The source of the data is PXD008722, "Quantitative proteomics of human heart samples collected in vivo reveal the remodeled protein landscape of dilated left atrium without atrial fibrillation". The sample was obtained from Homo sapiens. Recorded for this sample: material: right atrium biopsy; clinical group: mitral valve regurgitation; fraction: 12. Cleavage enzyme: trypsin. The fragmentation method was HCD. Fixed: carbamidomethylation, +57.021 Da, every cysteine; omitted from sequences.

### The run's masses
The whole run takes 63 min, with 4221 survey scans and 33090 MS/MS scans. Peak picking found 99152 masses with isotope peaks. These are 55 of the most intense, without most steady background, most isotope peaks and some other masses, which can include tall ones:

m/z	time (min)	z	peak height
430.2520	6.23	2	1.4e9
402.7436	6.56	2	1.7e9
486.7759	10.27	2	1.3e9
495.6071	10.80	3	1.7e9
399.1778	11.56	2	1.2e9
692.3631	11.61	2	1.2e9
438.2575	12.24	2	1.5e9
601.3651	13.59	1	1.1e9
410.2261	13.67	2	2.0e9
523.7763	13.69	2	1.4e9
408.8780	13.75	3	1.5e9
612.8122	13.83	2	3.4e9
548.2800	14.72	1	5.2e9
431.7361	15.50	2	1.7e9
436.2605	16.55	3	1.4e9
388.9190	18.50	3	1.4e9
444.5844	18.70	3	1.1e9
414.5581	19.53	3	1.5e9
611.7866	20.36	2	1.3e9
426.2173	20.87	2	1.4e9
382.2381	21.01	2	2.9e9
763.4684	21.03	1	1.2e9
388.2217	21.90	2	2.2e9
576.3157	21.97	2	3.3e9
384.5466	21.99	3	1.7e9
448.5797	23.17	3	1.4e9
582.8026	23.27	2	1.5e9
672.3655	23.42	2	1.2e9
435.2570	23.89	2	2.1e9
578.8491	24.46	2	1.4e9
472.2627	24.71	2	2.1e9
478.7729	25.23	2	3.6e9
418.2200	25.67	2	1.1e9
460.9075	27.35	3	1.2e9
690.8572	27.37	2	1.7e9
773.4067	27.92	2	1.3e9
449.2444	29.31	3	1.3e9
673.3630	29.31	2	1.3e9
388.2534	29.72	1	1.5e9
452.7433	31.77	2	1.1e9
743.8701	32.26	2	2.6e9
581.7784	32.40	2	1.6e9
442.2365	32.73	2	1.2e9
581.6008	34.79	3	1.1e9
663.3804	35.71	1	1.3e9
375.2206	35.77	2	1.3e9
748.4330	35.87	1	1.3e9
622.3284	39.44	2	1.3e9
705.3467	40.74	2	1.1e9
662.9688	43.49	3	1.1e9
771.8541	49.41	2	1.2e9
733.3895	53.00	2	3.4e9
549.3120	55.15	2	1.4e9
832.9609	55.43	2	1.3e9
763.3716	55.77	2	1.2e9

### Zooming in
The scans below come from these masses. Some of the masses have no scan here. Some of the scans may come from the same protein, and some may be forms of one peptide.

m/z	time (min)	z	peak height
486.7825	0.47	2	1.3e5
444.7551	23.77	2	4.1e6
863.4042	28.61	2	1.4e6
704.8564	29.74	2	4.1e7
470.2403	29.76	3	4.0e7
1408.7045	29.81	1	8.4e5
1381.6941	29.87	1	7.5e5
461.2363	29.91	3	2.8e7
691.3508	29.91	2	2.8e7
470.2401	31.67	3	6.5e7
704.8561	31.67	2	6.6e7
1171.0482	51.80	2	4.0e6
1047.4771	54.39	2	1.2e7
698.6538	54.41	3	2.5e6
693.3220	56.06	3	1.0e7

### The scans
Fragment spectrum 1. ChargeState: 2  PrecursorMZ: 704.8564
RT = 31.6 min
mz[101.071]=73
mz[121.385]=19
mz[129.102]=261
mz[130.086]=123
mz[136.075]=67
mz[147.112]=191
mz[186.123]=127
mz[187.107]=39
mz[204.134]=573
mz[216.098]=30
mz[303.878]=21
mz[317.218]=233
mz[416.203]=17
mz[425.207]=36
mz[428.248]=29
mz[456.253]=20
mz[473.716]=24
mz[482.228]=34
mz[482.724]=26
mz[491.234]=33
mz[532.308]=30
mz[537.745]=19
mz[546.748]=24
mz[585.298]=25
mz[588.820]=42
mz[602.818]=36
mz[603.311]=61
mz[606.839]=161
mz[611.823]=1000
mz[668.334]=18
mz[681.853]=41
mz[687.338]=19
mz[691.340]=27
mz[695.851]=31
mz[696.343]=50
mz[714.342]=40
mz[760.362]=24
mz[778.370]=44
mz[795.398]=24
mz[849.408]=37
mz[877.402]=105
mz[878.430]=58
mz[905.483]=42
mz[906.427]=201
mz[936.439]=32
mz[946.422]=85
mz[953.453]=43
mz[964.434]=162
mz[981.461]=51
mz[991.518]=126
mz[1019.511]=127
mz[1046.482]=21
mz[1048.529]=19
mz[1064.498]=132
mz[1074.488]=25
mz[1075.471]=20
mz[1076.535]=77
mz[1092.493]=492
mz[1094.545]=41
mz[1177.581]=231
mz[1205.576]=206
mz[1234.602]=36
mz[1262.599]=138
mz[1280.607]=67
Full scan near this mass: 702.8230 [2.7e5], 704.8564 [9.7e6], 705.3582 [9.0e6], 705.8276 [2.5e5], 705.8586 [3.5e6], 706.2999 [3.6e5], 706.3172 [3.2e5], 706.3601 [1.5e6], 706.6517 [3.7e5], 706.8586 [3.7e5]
Ranking:
* ADLRET(fo)YSQLGK: 80%
* ADLRETYS(fo)QLGK: 5%
The fragments leave the site open.
Source protein: Myosin regulatory light chain 2, atrial isoform (MYL7, Q01449)
What each peak is (best match):
- imm Q, 101.071
- y1-H2O, 129.102
- y1-NH3, 130.086
- imm Y, 136.075
- y1, 147.112
- y2-H2O, 186.123
- y2-NH3, 187.107
- y2, 204.134
- SQ internal, 216.098
- y3, 317.218
- y4-NH3, 428.248
- b4, 456.253
- b8-H2O^2, 473.716
- b8^2, 482.724
- y5, 532.308
- b9-H2O^2, 537.745
- b9^2, 546.748
- b5, 585.298
- y10-H2O^2, 602.818
- y10-NH3^2, 603.311
- y10^2, 611.823
- prec-H2O^2, 695.851
- prec-NH3^2, 696.343
- b6, 714.342
- a7, 849.408
- b7, 877.402
- a8, 936.439
- b8-H2O, 946.422
- y8, 953.453
- b8, 964.434
- a9, 1064.498
- b9-H2O, 1074.488
- b9-NH3, 1075.471
- b9, 1092.493
- a10, 1177.581
- b10, 1205.576
- a11, 1234.602
- b11, 1262.599

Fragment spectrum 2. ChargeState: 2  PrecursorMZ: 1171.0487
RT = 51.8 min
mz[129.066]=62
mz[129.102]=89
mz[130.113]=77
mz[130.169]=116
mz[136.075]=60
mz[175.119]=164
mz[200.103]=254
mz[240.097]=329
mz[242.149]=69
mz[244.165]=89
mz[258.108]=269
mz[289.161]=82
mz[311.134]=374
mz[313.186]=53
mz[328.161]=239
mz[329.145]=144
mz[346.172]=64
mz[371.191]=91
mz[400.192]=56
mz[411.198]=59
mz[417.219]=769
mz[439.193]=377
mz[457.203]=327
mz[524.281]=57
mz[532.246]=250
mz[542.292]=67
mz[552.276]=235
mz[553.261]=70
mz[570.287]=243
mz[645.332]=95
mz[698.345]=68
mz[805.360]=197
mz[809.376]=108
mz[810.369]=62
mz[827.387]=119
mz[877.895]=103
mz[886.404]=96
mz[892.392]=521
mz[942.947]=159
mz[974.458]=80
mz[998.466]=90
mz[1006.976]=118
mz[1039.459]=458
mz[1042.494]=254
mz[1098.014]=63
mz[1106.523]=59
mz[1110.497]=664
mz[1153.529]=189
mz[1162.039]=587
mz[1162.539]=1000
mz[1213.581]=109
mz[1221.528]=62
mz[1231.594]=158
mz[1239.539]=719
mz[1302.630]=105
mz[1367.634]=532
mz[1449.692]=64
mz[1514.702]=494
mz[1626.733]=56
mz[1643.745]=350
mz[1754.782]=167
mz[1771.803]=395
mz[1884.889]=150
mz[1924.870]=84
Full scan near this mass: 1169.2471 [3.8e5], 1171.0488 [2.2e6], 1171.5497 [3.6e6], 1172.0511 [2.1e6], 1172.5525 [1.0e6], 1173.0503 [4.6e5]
Ranking:
* EQAQIQEFKEAFSCIDQNR: 99%
Source protein: Myosin regulatory light chain 2, atrial isoform (MYL7, Q01449)
What each peak is:
- y1, 175.119
- QA internal, 200.103
- b2-H2O, 240.097
- QI internal, 242.149
- b2, 258.108
- y2, 289.161
- b3-H2O, 311.134
- AQI internal, 313.186
- QAQ internal, 328.161
- b3, 329.145
- IQE internal, 371.191
- y3-NH3, 400.192
- y3, 417.219
- b4-H2O, 439.193
- b4, 457.203
- y4, 532.246
- a5, 542.292
- b5-H2O, 552.276
- b5-NH3, 553.261
- b5, 570.287
- y5, 645.332
- b6, 698.345
- y6, 805.360
- b7-H2O, 809.376
- b7, 827.387
- y14-NH3^2, 877.895
- y14^2, 886.404
- y7, 892.392
- y15^2, 942.947
- b8, 974.458
- y16-NH3^2, 998.466
- y16^2, 1006.976
- y8, 1039.459
- y17^2, 1042.494
- y18-NH3^2, 1098.014
- y18^2, 1106.523
- y9, 1110.497
- prec-H2O^2, 1162.039
- prec-NH3^2, 1162.539
- b10-H2O, 1213.581
- y10-H2O, 1221.528
- b10, 1231.594
- y10, 1239.539
- b11, 1302.630
- y11, 1367.634
- b12, 1449.692
- y12, 1514.702
- y13, 1643.745
- y14-NH3, 1754.782
- y14, 1771.803
- y15, 1884.889
- b16, 1924.870

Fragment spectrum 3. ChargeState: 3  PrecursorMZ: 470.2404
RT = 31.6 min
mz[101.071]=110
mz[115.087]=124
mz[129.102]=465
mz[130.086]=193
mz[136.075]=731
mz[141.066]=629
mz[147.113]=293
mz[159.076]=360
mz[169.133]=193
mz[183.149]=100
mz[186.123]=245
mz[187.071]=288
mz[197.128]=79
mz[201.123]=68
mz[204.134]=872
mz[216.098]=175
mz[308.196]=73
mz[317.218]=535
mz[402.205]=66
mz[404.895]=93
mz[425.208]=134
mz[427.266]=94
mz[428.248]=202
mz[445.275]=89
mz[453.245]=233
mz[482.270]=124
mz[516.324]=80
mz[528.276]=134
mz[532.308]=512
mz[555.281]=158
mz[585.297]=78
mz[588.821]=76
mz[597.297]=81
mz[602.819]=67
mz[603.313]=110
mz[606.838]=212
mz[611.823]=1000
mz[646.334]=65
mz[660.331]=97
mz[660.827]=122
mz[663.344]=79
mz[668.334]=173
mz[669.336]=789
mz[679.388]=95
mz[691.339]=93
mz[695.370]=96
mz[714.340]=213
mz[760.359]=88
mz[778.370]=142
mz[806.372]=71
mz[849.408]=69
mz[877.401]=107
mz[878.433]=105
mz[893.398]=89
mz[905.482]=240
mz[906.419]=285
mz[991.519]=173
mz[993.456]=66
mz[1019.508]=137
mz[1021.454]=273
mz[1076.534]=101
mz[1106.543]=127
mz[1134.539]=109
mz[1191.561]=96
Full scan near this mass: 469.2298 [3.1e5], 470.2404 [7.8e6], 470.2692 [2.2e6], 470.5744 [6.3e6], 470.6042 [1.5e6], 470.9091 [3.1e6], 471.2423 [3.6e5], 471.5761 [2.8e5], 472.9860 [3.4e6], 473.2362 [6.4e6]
Ranking:
* ADLRET(fo)YSQLGK: 90%
Source protein: Myosin regulatory light chain 2, atrial isoform (MYL7, Q01449)
What each peak is:
- imm Q, 101.071
- y1-H2O, 129.102
- y1-NH3, 130.086
- imm Y, 136.075
- y1, 147.113
- a2, 159.076
- y2-H2O, 186.123
- b2, 187.071
- y2, 204.134
- SQ internal, 216.098
- y3, 317.218
- y4-H2O, 427.266
- y4-NH3, 428.248
- y4, 445.275
- LRET(fo) internal, 528.276
- y5, 532.308
- y9^2, 555.281
- b5, 585.297
- y10-H2O^2, 602.819
- y10-NH3^2, 603.313
- y10^2, 611.823
- y11-H2O^2, 660.331
- y11-NH3^2, 660.827
- y11^2, 669.336
- y6, 695.370
- b6, 714.340
- a7, 849.408
- b7, 877.401

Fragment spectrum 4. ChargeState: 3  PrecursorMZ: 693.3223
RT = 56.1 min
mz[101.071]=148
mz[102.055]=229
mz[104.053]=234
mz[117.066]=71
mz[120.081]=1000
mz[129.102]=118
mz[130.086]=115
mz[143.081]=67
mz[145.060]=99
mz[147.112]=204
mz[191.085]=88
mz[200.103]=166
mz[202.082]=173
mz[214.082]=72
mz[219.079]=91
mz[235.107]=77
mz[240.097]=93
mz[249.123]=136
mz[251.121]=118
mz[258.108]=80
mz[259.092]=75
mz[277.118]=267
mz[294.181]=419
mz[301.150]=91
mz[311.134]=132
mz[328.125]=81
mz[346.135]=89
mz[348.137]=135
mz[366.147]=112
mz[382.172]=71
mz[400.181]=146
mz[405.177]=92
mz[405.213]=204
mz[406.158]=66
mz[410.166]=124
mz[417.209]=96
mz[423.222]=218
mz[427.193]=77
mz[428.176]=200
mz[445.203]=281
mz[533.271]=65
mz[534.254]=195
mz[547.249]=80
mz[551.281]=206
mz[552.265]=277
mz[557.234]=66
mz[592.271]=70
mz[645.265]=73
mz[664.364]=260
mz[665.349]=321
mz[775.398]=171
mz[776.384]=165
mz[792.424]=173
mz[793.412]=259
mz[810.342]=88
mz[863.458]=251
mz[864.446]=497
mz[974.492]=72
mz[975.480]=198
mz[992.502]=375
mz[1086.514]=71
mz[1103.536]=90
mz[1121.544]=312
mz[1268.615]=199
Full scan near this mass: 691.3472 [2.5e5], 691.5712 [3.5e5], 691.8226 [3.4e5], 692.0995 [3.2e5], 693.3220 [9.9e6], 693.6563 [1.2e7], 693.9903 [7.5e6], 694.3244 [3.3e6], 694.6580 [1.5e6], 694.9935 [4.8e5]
Ranking:
* GSSNVFSMFEQ(deam)AQIQEFK: 40%
* GSSNVFSMFEQAQ(deam)IQEFK: 40%
* GSSNVFSMFEQAQIQ(deam)EFK: 15%
The fragments leave the site open.
Source protein: Myosin regulatory light chain 2, atrial isoform (MYL7, Q01449)
What each peak is (best match):
- imm Q, 101.071
- imm E, 102.055
- imm M, 104.053
- a2, 117.066
- imm F, 120.081
- y1-H2O, 129.102
- y1-NH3, 130.086
- b2, 145.060
- y1, 147.112
- SM-CO internal, 191.085
- AQ internal, 200.103
- SN internal, 202.082
- b3-H2O, 214.082
- SM internal, 219.079
- FS internal, 235.107
- QE-H2O internal, 240.097
- FE-CO internal, 249.123
- QE internal, 258.108
- EQ(deam) internal, 259.092
- FE internal, 277.118
- y2, 294.181
- SNV internal, 301.150
- b4-H2O, 328.125
- b4, 346.135
- FSM-H2O internal, 348.137
- FSM internal, 366.147
- QEF internal, 405.177
- y3-H2O, 405.213
- FEQ(deam) internal, 406.158
- a5, 417.209
- y3, 423.222
- b5-H2O, 427.193
- b5-NH3, 428.176
- b5, 445.203
- y4-H2O, 533.271
- y4-NH3, 534.254
- y4, 551.281
- y9-H2O^2, 552.265
- b6, 592.271
- y5, 664.364
- y6-NH3, 775.398
- y6, 792.424
- b8, 810.342
- y7, 863.458
- y8-H2O, 974.492
- y8-NH3, 975.480
- y8, 992.502
- y9-H2O, 1103.536
- y9, 1121.544
- y10, 1268.615

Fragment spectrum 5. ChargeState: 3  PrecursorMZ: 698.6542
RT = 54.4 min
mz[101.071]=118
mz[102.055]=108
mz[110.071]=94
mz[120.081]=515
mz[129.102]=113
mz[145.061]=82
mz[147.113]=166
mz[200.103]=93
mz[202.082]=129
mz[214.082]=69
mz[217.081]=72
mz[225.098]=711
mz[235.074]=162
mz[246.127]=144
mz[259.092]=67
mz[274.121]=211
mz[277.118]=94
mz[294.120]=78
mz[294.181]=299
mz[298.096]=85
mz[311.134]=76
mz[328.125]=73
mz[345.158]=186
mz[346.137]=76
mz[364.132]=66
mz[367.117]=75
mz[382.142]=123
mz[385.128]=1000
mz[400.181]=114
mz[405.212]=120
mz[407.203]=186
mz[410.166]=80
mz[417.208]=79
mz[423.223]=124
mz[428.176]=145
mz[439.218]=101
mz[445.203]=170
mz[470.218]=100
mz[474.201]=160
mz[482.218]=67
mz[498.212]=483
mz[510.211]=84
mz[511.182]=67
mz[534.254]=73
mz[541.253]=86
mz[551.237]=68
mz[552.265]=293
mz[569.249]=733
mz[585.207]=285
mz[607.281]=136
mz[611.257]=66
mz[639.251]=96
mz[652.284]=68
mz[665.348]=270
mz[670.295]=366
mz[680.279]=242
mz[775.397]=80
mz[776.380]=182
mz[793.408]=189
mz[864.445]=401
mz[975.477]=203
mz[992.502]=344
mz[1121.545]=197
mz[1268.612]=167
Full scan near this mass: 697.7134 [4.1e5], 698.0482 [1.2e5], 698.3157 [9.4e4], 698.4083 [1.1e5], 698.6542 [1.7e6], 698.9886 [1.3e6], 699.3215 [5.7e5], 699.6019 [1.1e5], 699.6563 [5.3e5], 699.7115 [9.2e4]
Ranking:
* GSSNVFSM(ox)FEQAQIQ(deam)EFK: 99%
Source protein: Myosin regulatory light chain 2, atrial isoform (MYL7, Q01449)
What each peak is:
- imm Q, 101.071
- imm E, 102.055
- imm F, 120.081
- y1-H2O, 129.102
- b2, 145.061
- y1, 147.113
- b3-H2O, 214.082
- y2, 294.181
- b4-H2O, 328.125
- b4, 346.137
- FSM(ox)-H2O internal, 364.132
- FSM(ox) internal, 382.142
- y3-H2O, 405.212
- a5, 417.208
- y3, 423.223
- b5-NH3, 428.176
- b5, 445.203
- SM(ox)FE internal, 511.182
- y4-H2O, 534.254
- y4, 552.265
- y5, 665.348
- y6-H2O, 775.397
- y6-NH3, 776.380
- y6, 793.408
- y7, 864.445
- y8-NH3, 975.477
- y8, 992.502
- y9, 1121.545
- y10, 1268.612

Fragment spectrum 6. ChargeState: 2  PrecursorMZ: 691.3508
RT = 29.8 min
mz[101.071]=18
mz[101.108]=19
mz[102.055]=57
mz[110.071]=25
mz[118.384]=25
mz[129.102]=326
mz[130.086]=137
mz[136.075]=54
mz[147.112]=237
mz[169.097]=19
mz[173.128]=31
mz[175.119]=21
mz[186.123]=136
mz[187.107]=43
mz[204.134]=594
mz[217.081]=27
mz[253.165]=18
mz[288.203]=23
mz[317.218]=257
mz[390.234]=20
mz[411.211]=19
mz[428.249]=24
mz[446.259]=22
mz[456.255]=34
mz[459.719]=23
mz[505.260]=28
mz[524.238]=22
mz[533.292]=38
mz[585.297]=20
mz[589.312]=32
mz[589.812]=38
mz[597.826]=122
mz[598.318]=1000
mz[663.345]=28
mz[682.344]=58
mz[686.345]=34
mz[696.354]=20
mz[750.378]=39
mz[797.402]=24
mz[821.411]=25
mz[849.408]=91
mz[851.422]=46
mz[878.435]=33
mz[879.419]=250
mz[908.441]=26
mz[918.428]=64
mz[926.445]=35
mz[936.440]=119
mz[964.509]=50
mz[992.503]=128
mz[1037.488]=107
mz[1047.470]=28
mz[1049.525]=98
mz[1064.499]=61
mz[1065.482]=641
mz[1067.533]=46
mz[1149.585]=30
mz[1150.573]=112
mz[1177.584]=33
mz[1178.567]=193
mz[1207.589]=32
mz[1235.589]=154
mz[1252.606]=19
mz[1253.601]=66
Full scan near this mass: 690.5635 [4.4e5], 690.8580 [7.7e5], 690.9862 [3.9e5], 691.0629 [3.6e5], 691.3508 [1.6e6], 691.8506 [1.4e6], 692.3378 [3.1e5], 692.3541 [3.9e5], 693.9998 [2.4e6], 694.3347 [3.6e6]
Compared with scan 3, the neutral mass is about 27.01 Da lighter. Recurring here: that scan's b5, y1, y2 and y3. Moved by the same mass, divided by the ion's charge: scan 3's y10^2 to 598.318.
Ranking:
* ADLRETYSQ(deam)LGK: 99%
Source protein: Myosin regulatory light chain 2, atrial isoform (MYL7, Q01449)
What each peak is:
- imm K, 101.108
- imm E, 102.055
- y1-H2O, 129.102
- y1-NH3, 130.086
- imm Y, 136.075
- y1, 147.112
- y2-H2O, 186.123
- y2-NH3, 187.107
- y2, 204.134
- SQ(deam) internal, 217.081
- y3, 317.218
- y4-H2O, 428.249
- y4, 446.259
- b4, 456.255
- b8-H2O^2, 459.719
- b9-H2O^2, 524.238
- y5, 533.292
- b5, 585.297
- y10-H2O^2, 589.312
- y10-H2O^2 iso1, 589.812
- y10^2, 598.318
- prec-H2O^2, 682.344
- b6, 686.345
- y6, 696.354
- y7, 797.402
- a7, 821.411
- b7, 849.408
- y8-H2O, 908.441
- b8-H2O, 918.428
- y8, 926.445
- b8, 936.440
- a9, 1037.488
- b9-H2O, 1047.470
- b9, 1065.482
- a10, 1150.573
- b10, 1178.567
- a11, 1207.589
- b11, 1235.589

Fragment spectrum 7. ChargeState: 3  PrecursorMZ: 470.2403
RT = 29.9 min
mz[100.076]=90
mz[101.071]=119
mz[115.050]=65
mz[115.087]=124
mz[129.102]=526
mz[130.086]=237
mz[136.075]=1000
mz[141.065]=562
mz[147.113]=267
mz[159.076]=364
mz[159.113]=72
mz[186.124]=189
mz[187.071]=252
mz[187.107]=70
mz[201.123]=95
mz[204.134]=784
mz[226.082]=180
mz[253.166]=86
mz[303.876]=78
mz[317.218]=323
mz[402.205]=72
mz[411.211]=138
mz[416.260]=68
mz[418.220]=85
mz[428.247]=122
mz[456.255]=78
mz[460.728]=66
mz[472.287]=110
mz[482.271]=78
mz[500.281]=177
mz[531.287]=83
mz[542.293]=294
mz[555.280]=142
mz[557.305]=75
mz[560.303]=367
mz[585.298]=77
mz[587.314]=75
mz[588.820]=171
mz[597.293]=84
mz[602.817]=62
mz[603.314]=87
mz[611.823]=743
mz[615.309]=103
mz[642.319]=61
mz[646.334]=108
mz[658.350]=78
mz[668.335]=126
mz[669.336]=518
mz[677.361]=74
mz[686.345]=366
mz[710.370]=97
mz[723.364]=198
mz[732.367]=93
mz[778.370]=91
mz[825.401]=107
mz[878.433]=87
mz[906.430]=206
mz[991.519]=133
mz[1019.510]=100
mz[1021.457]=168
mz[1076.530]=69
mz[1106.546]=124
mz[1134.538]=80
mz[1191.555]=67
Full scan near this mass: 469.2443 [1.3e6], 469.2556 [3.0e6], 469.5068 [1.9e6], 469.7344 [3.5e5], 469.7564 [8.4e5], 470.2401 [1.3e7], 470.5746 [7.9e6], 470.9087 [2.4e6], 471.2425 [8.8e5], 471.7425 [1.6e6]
The same precursor as scan 3, but 2 min earlier. A modification may sit on another residue here, which would move the fragments between the two sites. The peaks in common include that scan's b2, b5, y1, y2, y3, y9^2, y10^2 and y11^2.
Ranking:
* ADLRETYS(fo)QLGK: 90%
Source protein: Myosin regulatory light chain 2, atrial isoform (MYL7, Q01449)
What each peak is:
- imm Q, 101.071
- y1-H2O, 129.102
- y1-NH3, 130.086
- imm Y, 136.075
- y1, 147.113
- a2, 159.076
- y3^2, 159.113
- y2-H2O, 186.124
- b2, 187.071
- y2-NH3, 187.107
- y2, 204.134
- y3, 317.218
- y4-NH3, 428.247
- b4, 456.255
- LRET internal, 500.281
- y5-H2O, 542.293
- y9^2, 555.280
- a5, 557.305
- y5, 560.303
- b5, 585.298
- y10-H2O^2, 602.817
- y10-NH3^2, 603.314
- y10^2, 611.823
- a6, 658.350
- b6-H2O, 668.335
- y11^2, 669.336
- b6, 686.345
- y6, 723.364

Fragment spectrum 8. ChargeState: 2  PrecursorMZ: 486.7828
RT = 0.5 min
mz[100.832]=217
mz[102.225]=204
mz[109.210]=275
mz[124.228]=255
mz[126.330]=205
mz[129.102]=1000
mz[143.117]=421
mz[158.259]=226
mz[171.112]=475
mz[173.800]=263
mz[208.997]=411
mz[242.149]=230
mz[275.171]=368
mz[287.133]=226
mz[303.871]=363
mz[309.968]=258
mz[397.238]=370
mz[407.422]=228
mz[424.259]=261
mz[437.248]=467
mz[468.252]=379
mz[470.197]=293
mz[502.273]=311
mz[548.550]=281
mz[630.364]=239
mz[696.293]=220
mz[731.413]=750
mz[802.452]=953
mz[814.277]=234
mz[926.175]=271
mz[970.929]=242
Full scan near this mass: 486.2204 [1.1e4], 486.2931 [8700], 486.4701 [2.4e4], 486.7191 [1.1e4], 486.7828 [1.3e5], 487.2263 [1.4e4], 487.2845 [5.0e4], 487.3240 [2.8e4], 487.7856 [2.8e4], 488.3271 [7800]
Ranking:
* VAATKQAQR: 99%
Source protein: Myosin regulatory light chain 2, atrial isoform (MYL7, Q01449)
What each peak is:
- a2, 143.117
- b2, 171.112
- b3, 242.149
- y8^2, 437.248
- y4, 502.273
- y5, 630.364
- y6, 731.413
- y7, 802.452

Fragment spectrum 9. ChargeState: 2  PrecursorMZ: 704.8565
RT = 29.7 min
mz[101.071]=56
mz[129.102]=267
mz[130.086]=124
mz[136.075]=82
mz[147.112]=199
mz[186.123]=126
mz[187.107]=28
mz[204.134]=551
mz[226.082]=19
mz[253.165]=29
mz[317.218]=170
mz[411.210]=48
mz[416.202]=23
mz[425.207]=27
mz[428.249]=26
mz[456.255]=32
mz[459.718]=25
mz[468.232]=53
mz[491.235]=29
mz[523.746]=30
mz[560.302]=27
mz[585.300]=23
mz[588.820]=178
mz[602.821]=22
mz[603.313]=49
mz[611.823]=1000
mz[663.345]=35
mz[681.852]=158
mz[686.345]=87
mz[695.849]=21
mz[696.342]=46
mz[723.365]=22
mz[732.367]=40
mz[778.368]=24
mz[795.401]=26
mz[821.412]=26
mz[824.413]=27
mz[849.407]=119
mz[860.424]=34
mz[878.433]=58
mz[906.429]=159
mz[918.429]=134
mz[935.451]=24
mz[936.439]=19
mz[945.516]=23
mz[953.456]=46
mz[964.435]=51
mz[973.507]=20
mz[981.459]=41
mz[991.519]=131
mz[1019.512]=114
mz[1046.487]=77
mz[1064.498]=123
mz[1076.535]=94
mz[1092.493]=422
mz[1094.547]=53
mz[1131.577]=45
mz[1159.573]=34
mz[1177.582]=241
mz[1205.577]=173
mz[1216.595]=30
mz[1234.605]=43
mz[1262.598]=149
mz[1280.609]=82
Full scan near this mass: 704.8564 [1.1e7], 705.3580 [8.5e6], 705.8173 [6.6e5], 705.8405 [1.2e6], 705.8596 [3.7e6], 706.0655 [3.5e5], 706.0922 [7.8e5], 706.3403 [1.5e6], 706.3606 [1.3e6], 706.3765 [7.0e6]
The same neutral mass as scan 7, at another charge and at about the same time. The peaks in common include that scan's b5, b6, y1, y2, y3, y5, y6 and y10^2.
Ranking:
* ADLRETYS(fo)QLGK: 90%
Source protein: Myosin regulatory light chain 2, atrial isoform (MYL7, Q01449)
What each peak is:
- imm Q, 101.071
- y1-H2O, 129.102
- y1-NH3, 130.086
- imm Y, 136.075
- y1, 147.112
- y2-H2O, 186.123
- y2-NH3, 187.107
- y2, 204.134
- y3, 317.218
- b7-H2O^2, 416.202
- b7^2, 425.207
- y4-NH3, 428.249
- b4, 456.255
- y5, 560.302
- b5, 585.300
- y10-H2O^2, 602.821
- y10-NH3^2, 603.313
- y10^2, 611.823
- b6, 686.345
- prec-H2O^2, 695.849
- prec-NH3^2, 696.342
- y6, 723.365
- a7, 821.412
- y7, 824.413
- b7, 849.407
- y8-H2O, 935.451
- a8, 936.439
- y8, 953.456
- b8, 964.435
- a9, 1064.498
- b9, 1092.493
- a10, 1177.582
- b10, 1205.577
- a11, 1234.605
- b11, 1262.598

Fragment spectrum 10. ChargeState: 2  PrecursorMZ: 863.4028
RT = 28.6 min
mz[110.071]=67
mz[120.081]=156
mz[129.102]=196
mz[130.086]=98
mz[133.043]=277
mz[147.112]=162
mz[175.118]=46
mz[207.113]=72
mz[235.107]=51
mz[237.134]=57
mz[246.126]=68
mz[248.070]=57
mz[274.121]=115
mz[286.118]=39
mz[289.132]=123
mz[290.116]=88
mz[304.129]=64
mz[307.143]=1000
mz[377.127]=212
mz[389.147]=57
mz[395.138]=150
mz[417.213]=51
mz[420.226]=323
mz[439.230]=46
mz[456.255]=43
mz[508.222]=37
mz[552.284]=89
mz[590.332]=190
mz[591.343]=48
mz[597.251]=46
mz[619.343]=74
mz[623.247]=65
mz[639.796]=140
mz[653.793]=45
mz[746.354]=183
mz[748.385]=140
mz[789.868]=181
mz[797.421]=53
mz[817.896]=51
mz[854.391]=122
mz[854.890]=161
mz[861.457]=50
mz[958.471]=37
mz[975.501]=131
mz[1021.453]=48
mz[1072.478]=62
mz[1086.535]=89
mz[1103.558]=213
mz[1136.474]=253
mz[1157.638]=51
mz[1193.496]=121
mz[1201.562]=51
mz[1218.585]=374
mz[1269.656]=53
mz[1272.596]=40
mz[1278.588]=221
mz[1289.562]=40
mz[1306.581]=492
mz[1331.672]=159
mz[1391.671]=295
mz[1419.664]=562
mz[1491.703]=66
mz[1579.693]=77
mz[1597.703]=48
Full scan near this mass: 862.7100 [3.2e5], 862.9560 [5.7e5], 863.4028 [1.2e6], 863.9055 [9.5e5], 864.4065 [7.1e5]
Ranking:
* FSCIDQNRDGIICK: 99%
Source protein: Myosin regulatory light chain 2, atrial isoform (MYL7, Q01449)
What each peak is:
- imm F, 120.081
- y1-H2O, 129.102
- y1-NH3, 130.086
- imm C(cam), 133.043
- y1, 147.112
- a2, 207.113
- b2, 235.107
- CI-CO internal, 246.126
- SC internal, 248.070
- CI internal, 274.121
- y2-H2O, 289.132
- y2-NH3, 290.116
- y2, 307.143
- b3-H2O, 377.127
- CID internal, 389.147
- b3, 395.138
- y3, 420.226
- b4, 508.222
- y9^2, 552.284
- y5, 590.332
- b10^2, 597.251
- b5, 623.247
- b11^2, 653.793
- y12^2, 746.354
- y13^2, 789.868
- prec-H2O^2, 854.391
- prec-NH3^2, 854.890
- y7, 861.457
- y8-NH3, 958.471
- y8, 975.501
- b8, 1021.453
- y9-NH3, 1086.535
- y9, 1103.558
- b9, 1136.474
- b10, 1193.496
- y10-NH3, 1201.562
- y10, 1218.585
- a11, 1278.588
- b11-NH3, 1289.562
- b11, 1306.581
- y11, 1331.672
- a12, 1391.671
- b12, 1419.664
- y12, 1491.703
- b13, 1579.693

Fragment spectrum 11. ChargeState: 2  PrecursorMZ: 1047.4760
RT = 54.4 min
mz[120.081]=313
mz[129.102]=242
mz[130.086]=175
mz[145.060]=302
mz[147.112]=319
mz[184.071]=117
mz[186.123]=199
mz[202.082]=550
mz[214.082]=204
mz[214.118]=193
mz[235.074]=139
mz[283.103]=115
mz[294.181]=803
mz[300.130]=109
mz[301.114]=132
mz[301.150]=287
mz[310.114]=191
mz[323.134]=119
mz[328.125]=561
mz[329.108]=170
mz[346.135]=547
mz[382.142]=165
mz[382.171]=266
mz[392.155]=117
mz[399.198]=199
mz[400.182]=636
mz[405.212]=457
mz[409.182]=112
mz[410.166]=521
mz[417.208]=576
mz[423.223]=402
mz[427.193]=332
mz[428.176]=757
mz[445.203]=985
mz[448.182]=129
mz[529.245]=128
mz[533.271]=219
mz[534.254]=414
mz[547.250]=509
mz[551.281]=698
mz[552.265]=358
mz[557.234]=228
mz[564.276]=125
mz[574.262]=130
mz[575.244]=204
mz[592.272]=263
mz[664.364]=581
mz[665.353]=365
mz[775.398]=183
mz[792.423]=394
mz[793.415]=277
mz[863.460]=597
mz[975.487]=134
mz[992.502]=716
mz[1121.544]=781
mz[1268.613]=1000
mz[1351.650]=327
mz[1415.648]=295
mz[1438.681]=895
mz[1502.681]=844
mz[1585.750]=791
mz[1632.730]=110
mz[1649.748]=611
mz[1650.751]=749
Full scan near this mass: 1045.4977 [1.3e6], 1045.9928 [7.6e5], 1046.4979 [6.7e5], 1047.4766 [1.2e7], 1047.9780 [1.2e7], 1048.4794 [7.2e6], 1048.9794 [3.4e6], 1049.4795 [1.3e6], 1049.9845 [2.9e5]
The same neutral mass as scan 5, at another charge and at about the same time. A modification may sit on another residue here, which would move the fragments between the two sites. Shared peaks include that scan's b4, b5, y1, y2, y3, y8, y9 and y10.
Ranking:
* GSSNVFSM(ox)FEQ(deam)AQIQEFK: 98%
Source protein: Myosin regulatory light chain 2, atrial isoform (MYL7, Q01449)
What each peak is:
- imm F, 120.081
- y1-H2O, 129.102
- y1-NH3, 130.086
- b2, 145.060
- y1, 147.112
- SN-H2O internal, 184.071
- NV-CO internal, 186.123
- SN internal, 202.082
- b3-H2O, 214.082
- NV internal, 214.118
- SM(ox) internal, 235.074
- y2, 294.181
- SNV internal, 301.150
- b4-H2O, 328.125
- b4-NH3, 329.108
- b4, 346.135
- FSM(ox) internal, 382.142
- y3-H2O, 405.212
- a5, 417.208
- y3, 423.223
- b5-H2O, 427.193
- b5-NH3, 428.176
- b5, 445.203
- y4-H2O, 533.271
- y4-NH3, 534.254
- y4, 551.281
- y9-H2O^2, 552.265
- a6, 564.276
- b6-H2O, 574.262
- b6-NH3, 575.244
- b6, 592.272
- y5, 664.364
- y6-NH3, 775.398
- y6, 792.423
- y7, 863.460
- y8, 992.502
- y9, 1121.544
- y10, 1268.613
- y11-CH4SO, 1351.650
- y11, 1415.648
- y12-CH4SO, 1438.681
- y12, 1502.681
- y13-CH4SO, 1585.750
- y13-NH3, 1632.730
- y13, 1649.748
- y13 iso1, 1650.751

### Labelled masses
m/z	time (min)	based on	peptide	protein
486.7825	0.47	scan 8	VAATKQAQR	MYL7
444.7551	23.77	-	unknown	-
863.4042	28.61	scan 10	FSCIDQNRDGIICK	MYL7
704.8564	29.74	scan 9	ADLRETYS(fo)QLGK	MYL7
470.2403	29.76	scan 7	ADLRETYS(fo)QLGK	MYL7
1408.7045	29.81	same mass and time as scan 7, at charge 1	ADLRETYS(fo)QLGK	MYL7
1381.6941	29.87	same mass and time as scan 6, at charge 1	ADLRETYSQ(deam)LGK	MYL7
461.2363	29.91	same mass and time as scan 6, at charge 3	ADLRETYSQ(deam)LGK	MYL7
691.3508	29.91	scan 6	ADLRETYSQ(deam)LGK	MYL7
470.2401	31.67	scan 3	ADLRET(fo)YSQLGK	MYL7
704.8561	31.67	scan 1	ADLRET(fo)YSQLGK (site uncertain)	MYL7
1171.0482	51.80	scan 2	EQAQIQEFKEAFSCIDQNR	MYL7
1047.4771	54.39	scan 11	GSSNVFSM(ox)FEQ(deam)AQIQEFK	MYL7
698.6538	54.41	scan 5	GSSNVFSM(ox)FEQAQIQ(deam)EFK	MYL7
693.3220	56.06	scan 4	GSSNVFSMFEQ(deam)AQIQEFK (site uncertain)	MYL7

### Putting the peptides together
- Scans 1, 2, 3, 4, 5, 6, 7, 8, 9, 10 and 11: 5 peptides of Myosin regulatory light chain 2, atrial isoform (MYL7, Q01449). These scans cover residues 12-66 of its 175 residues.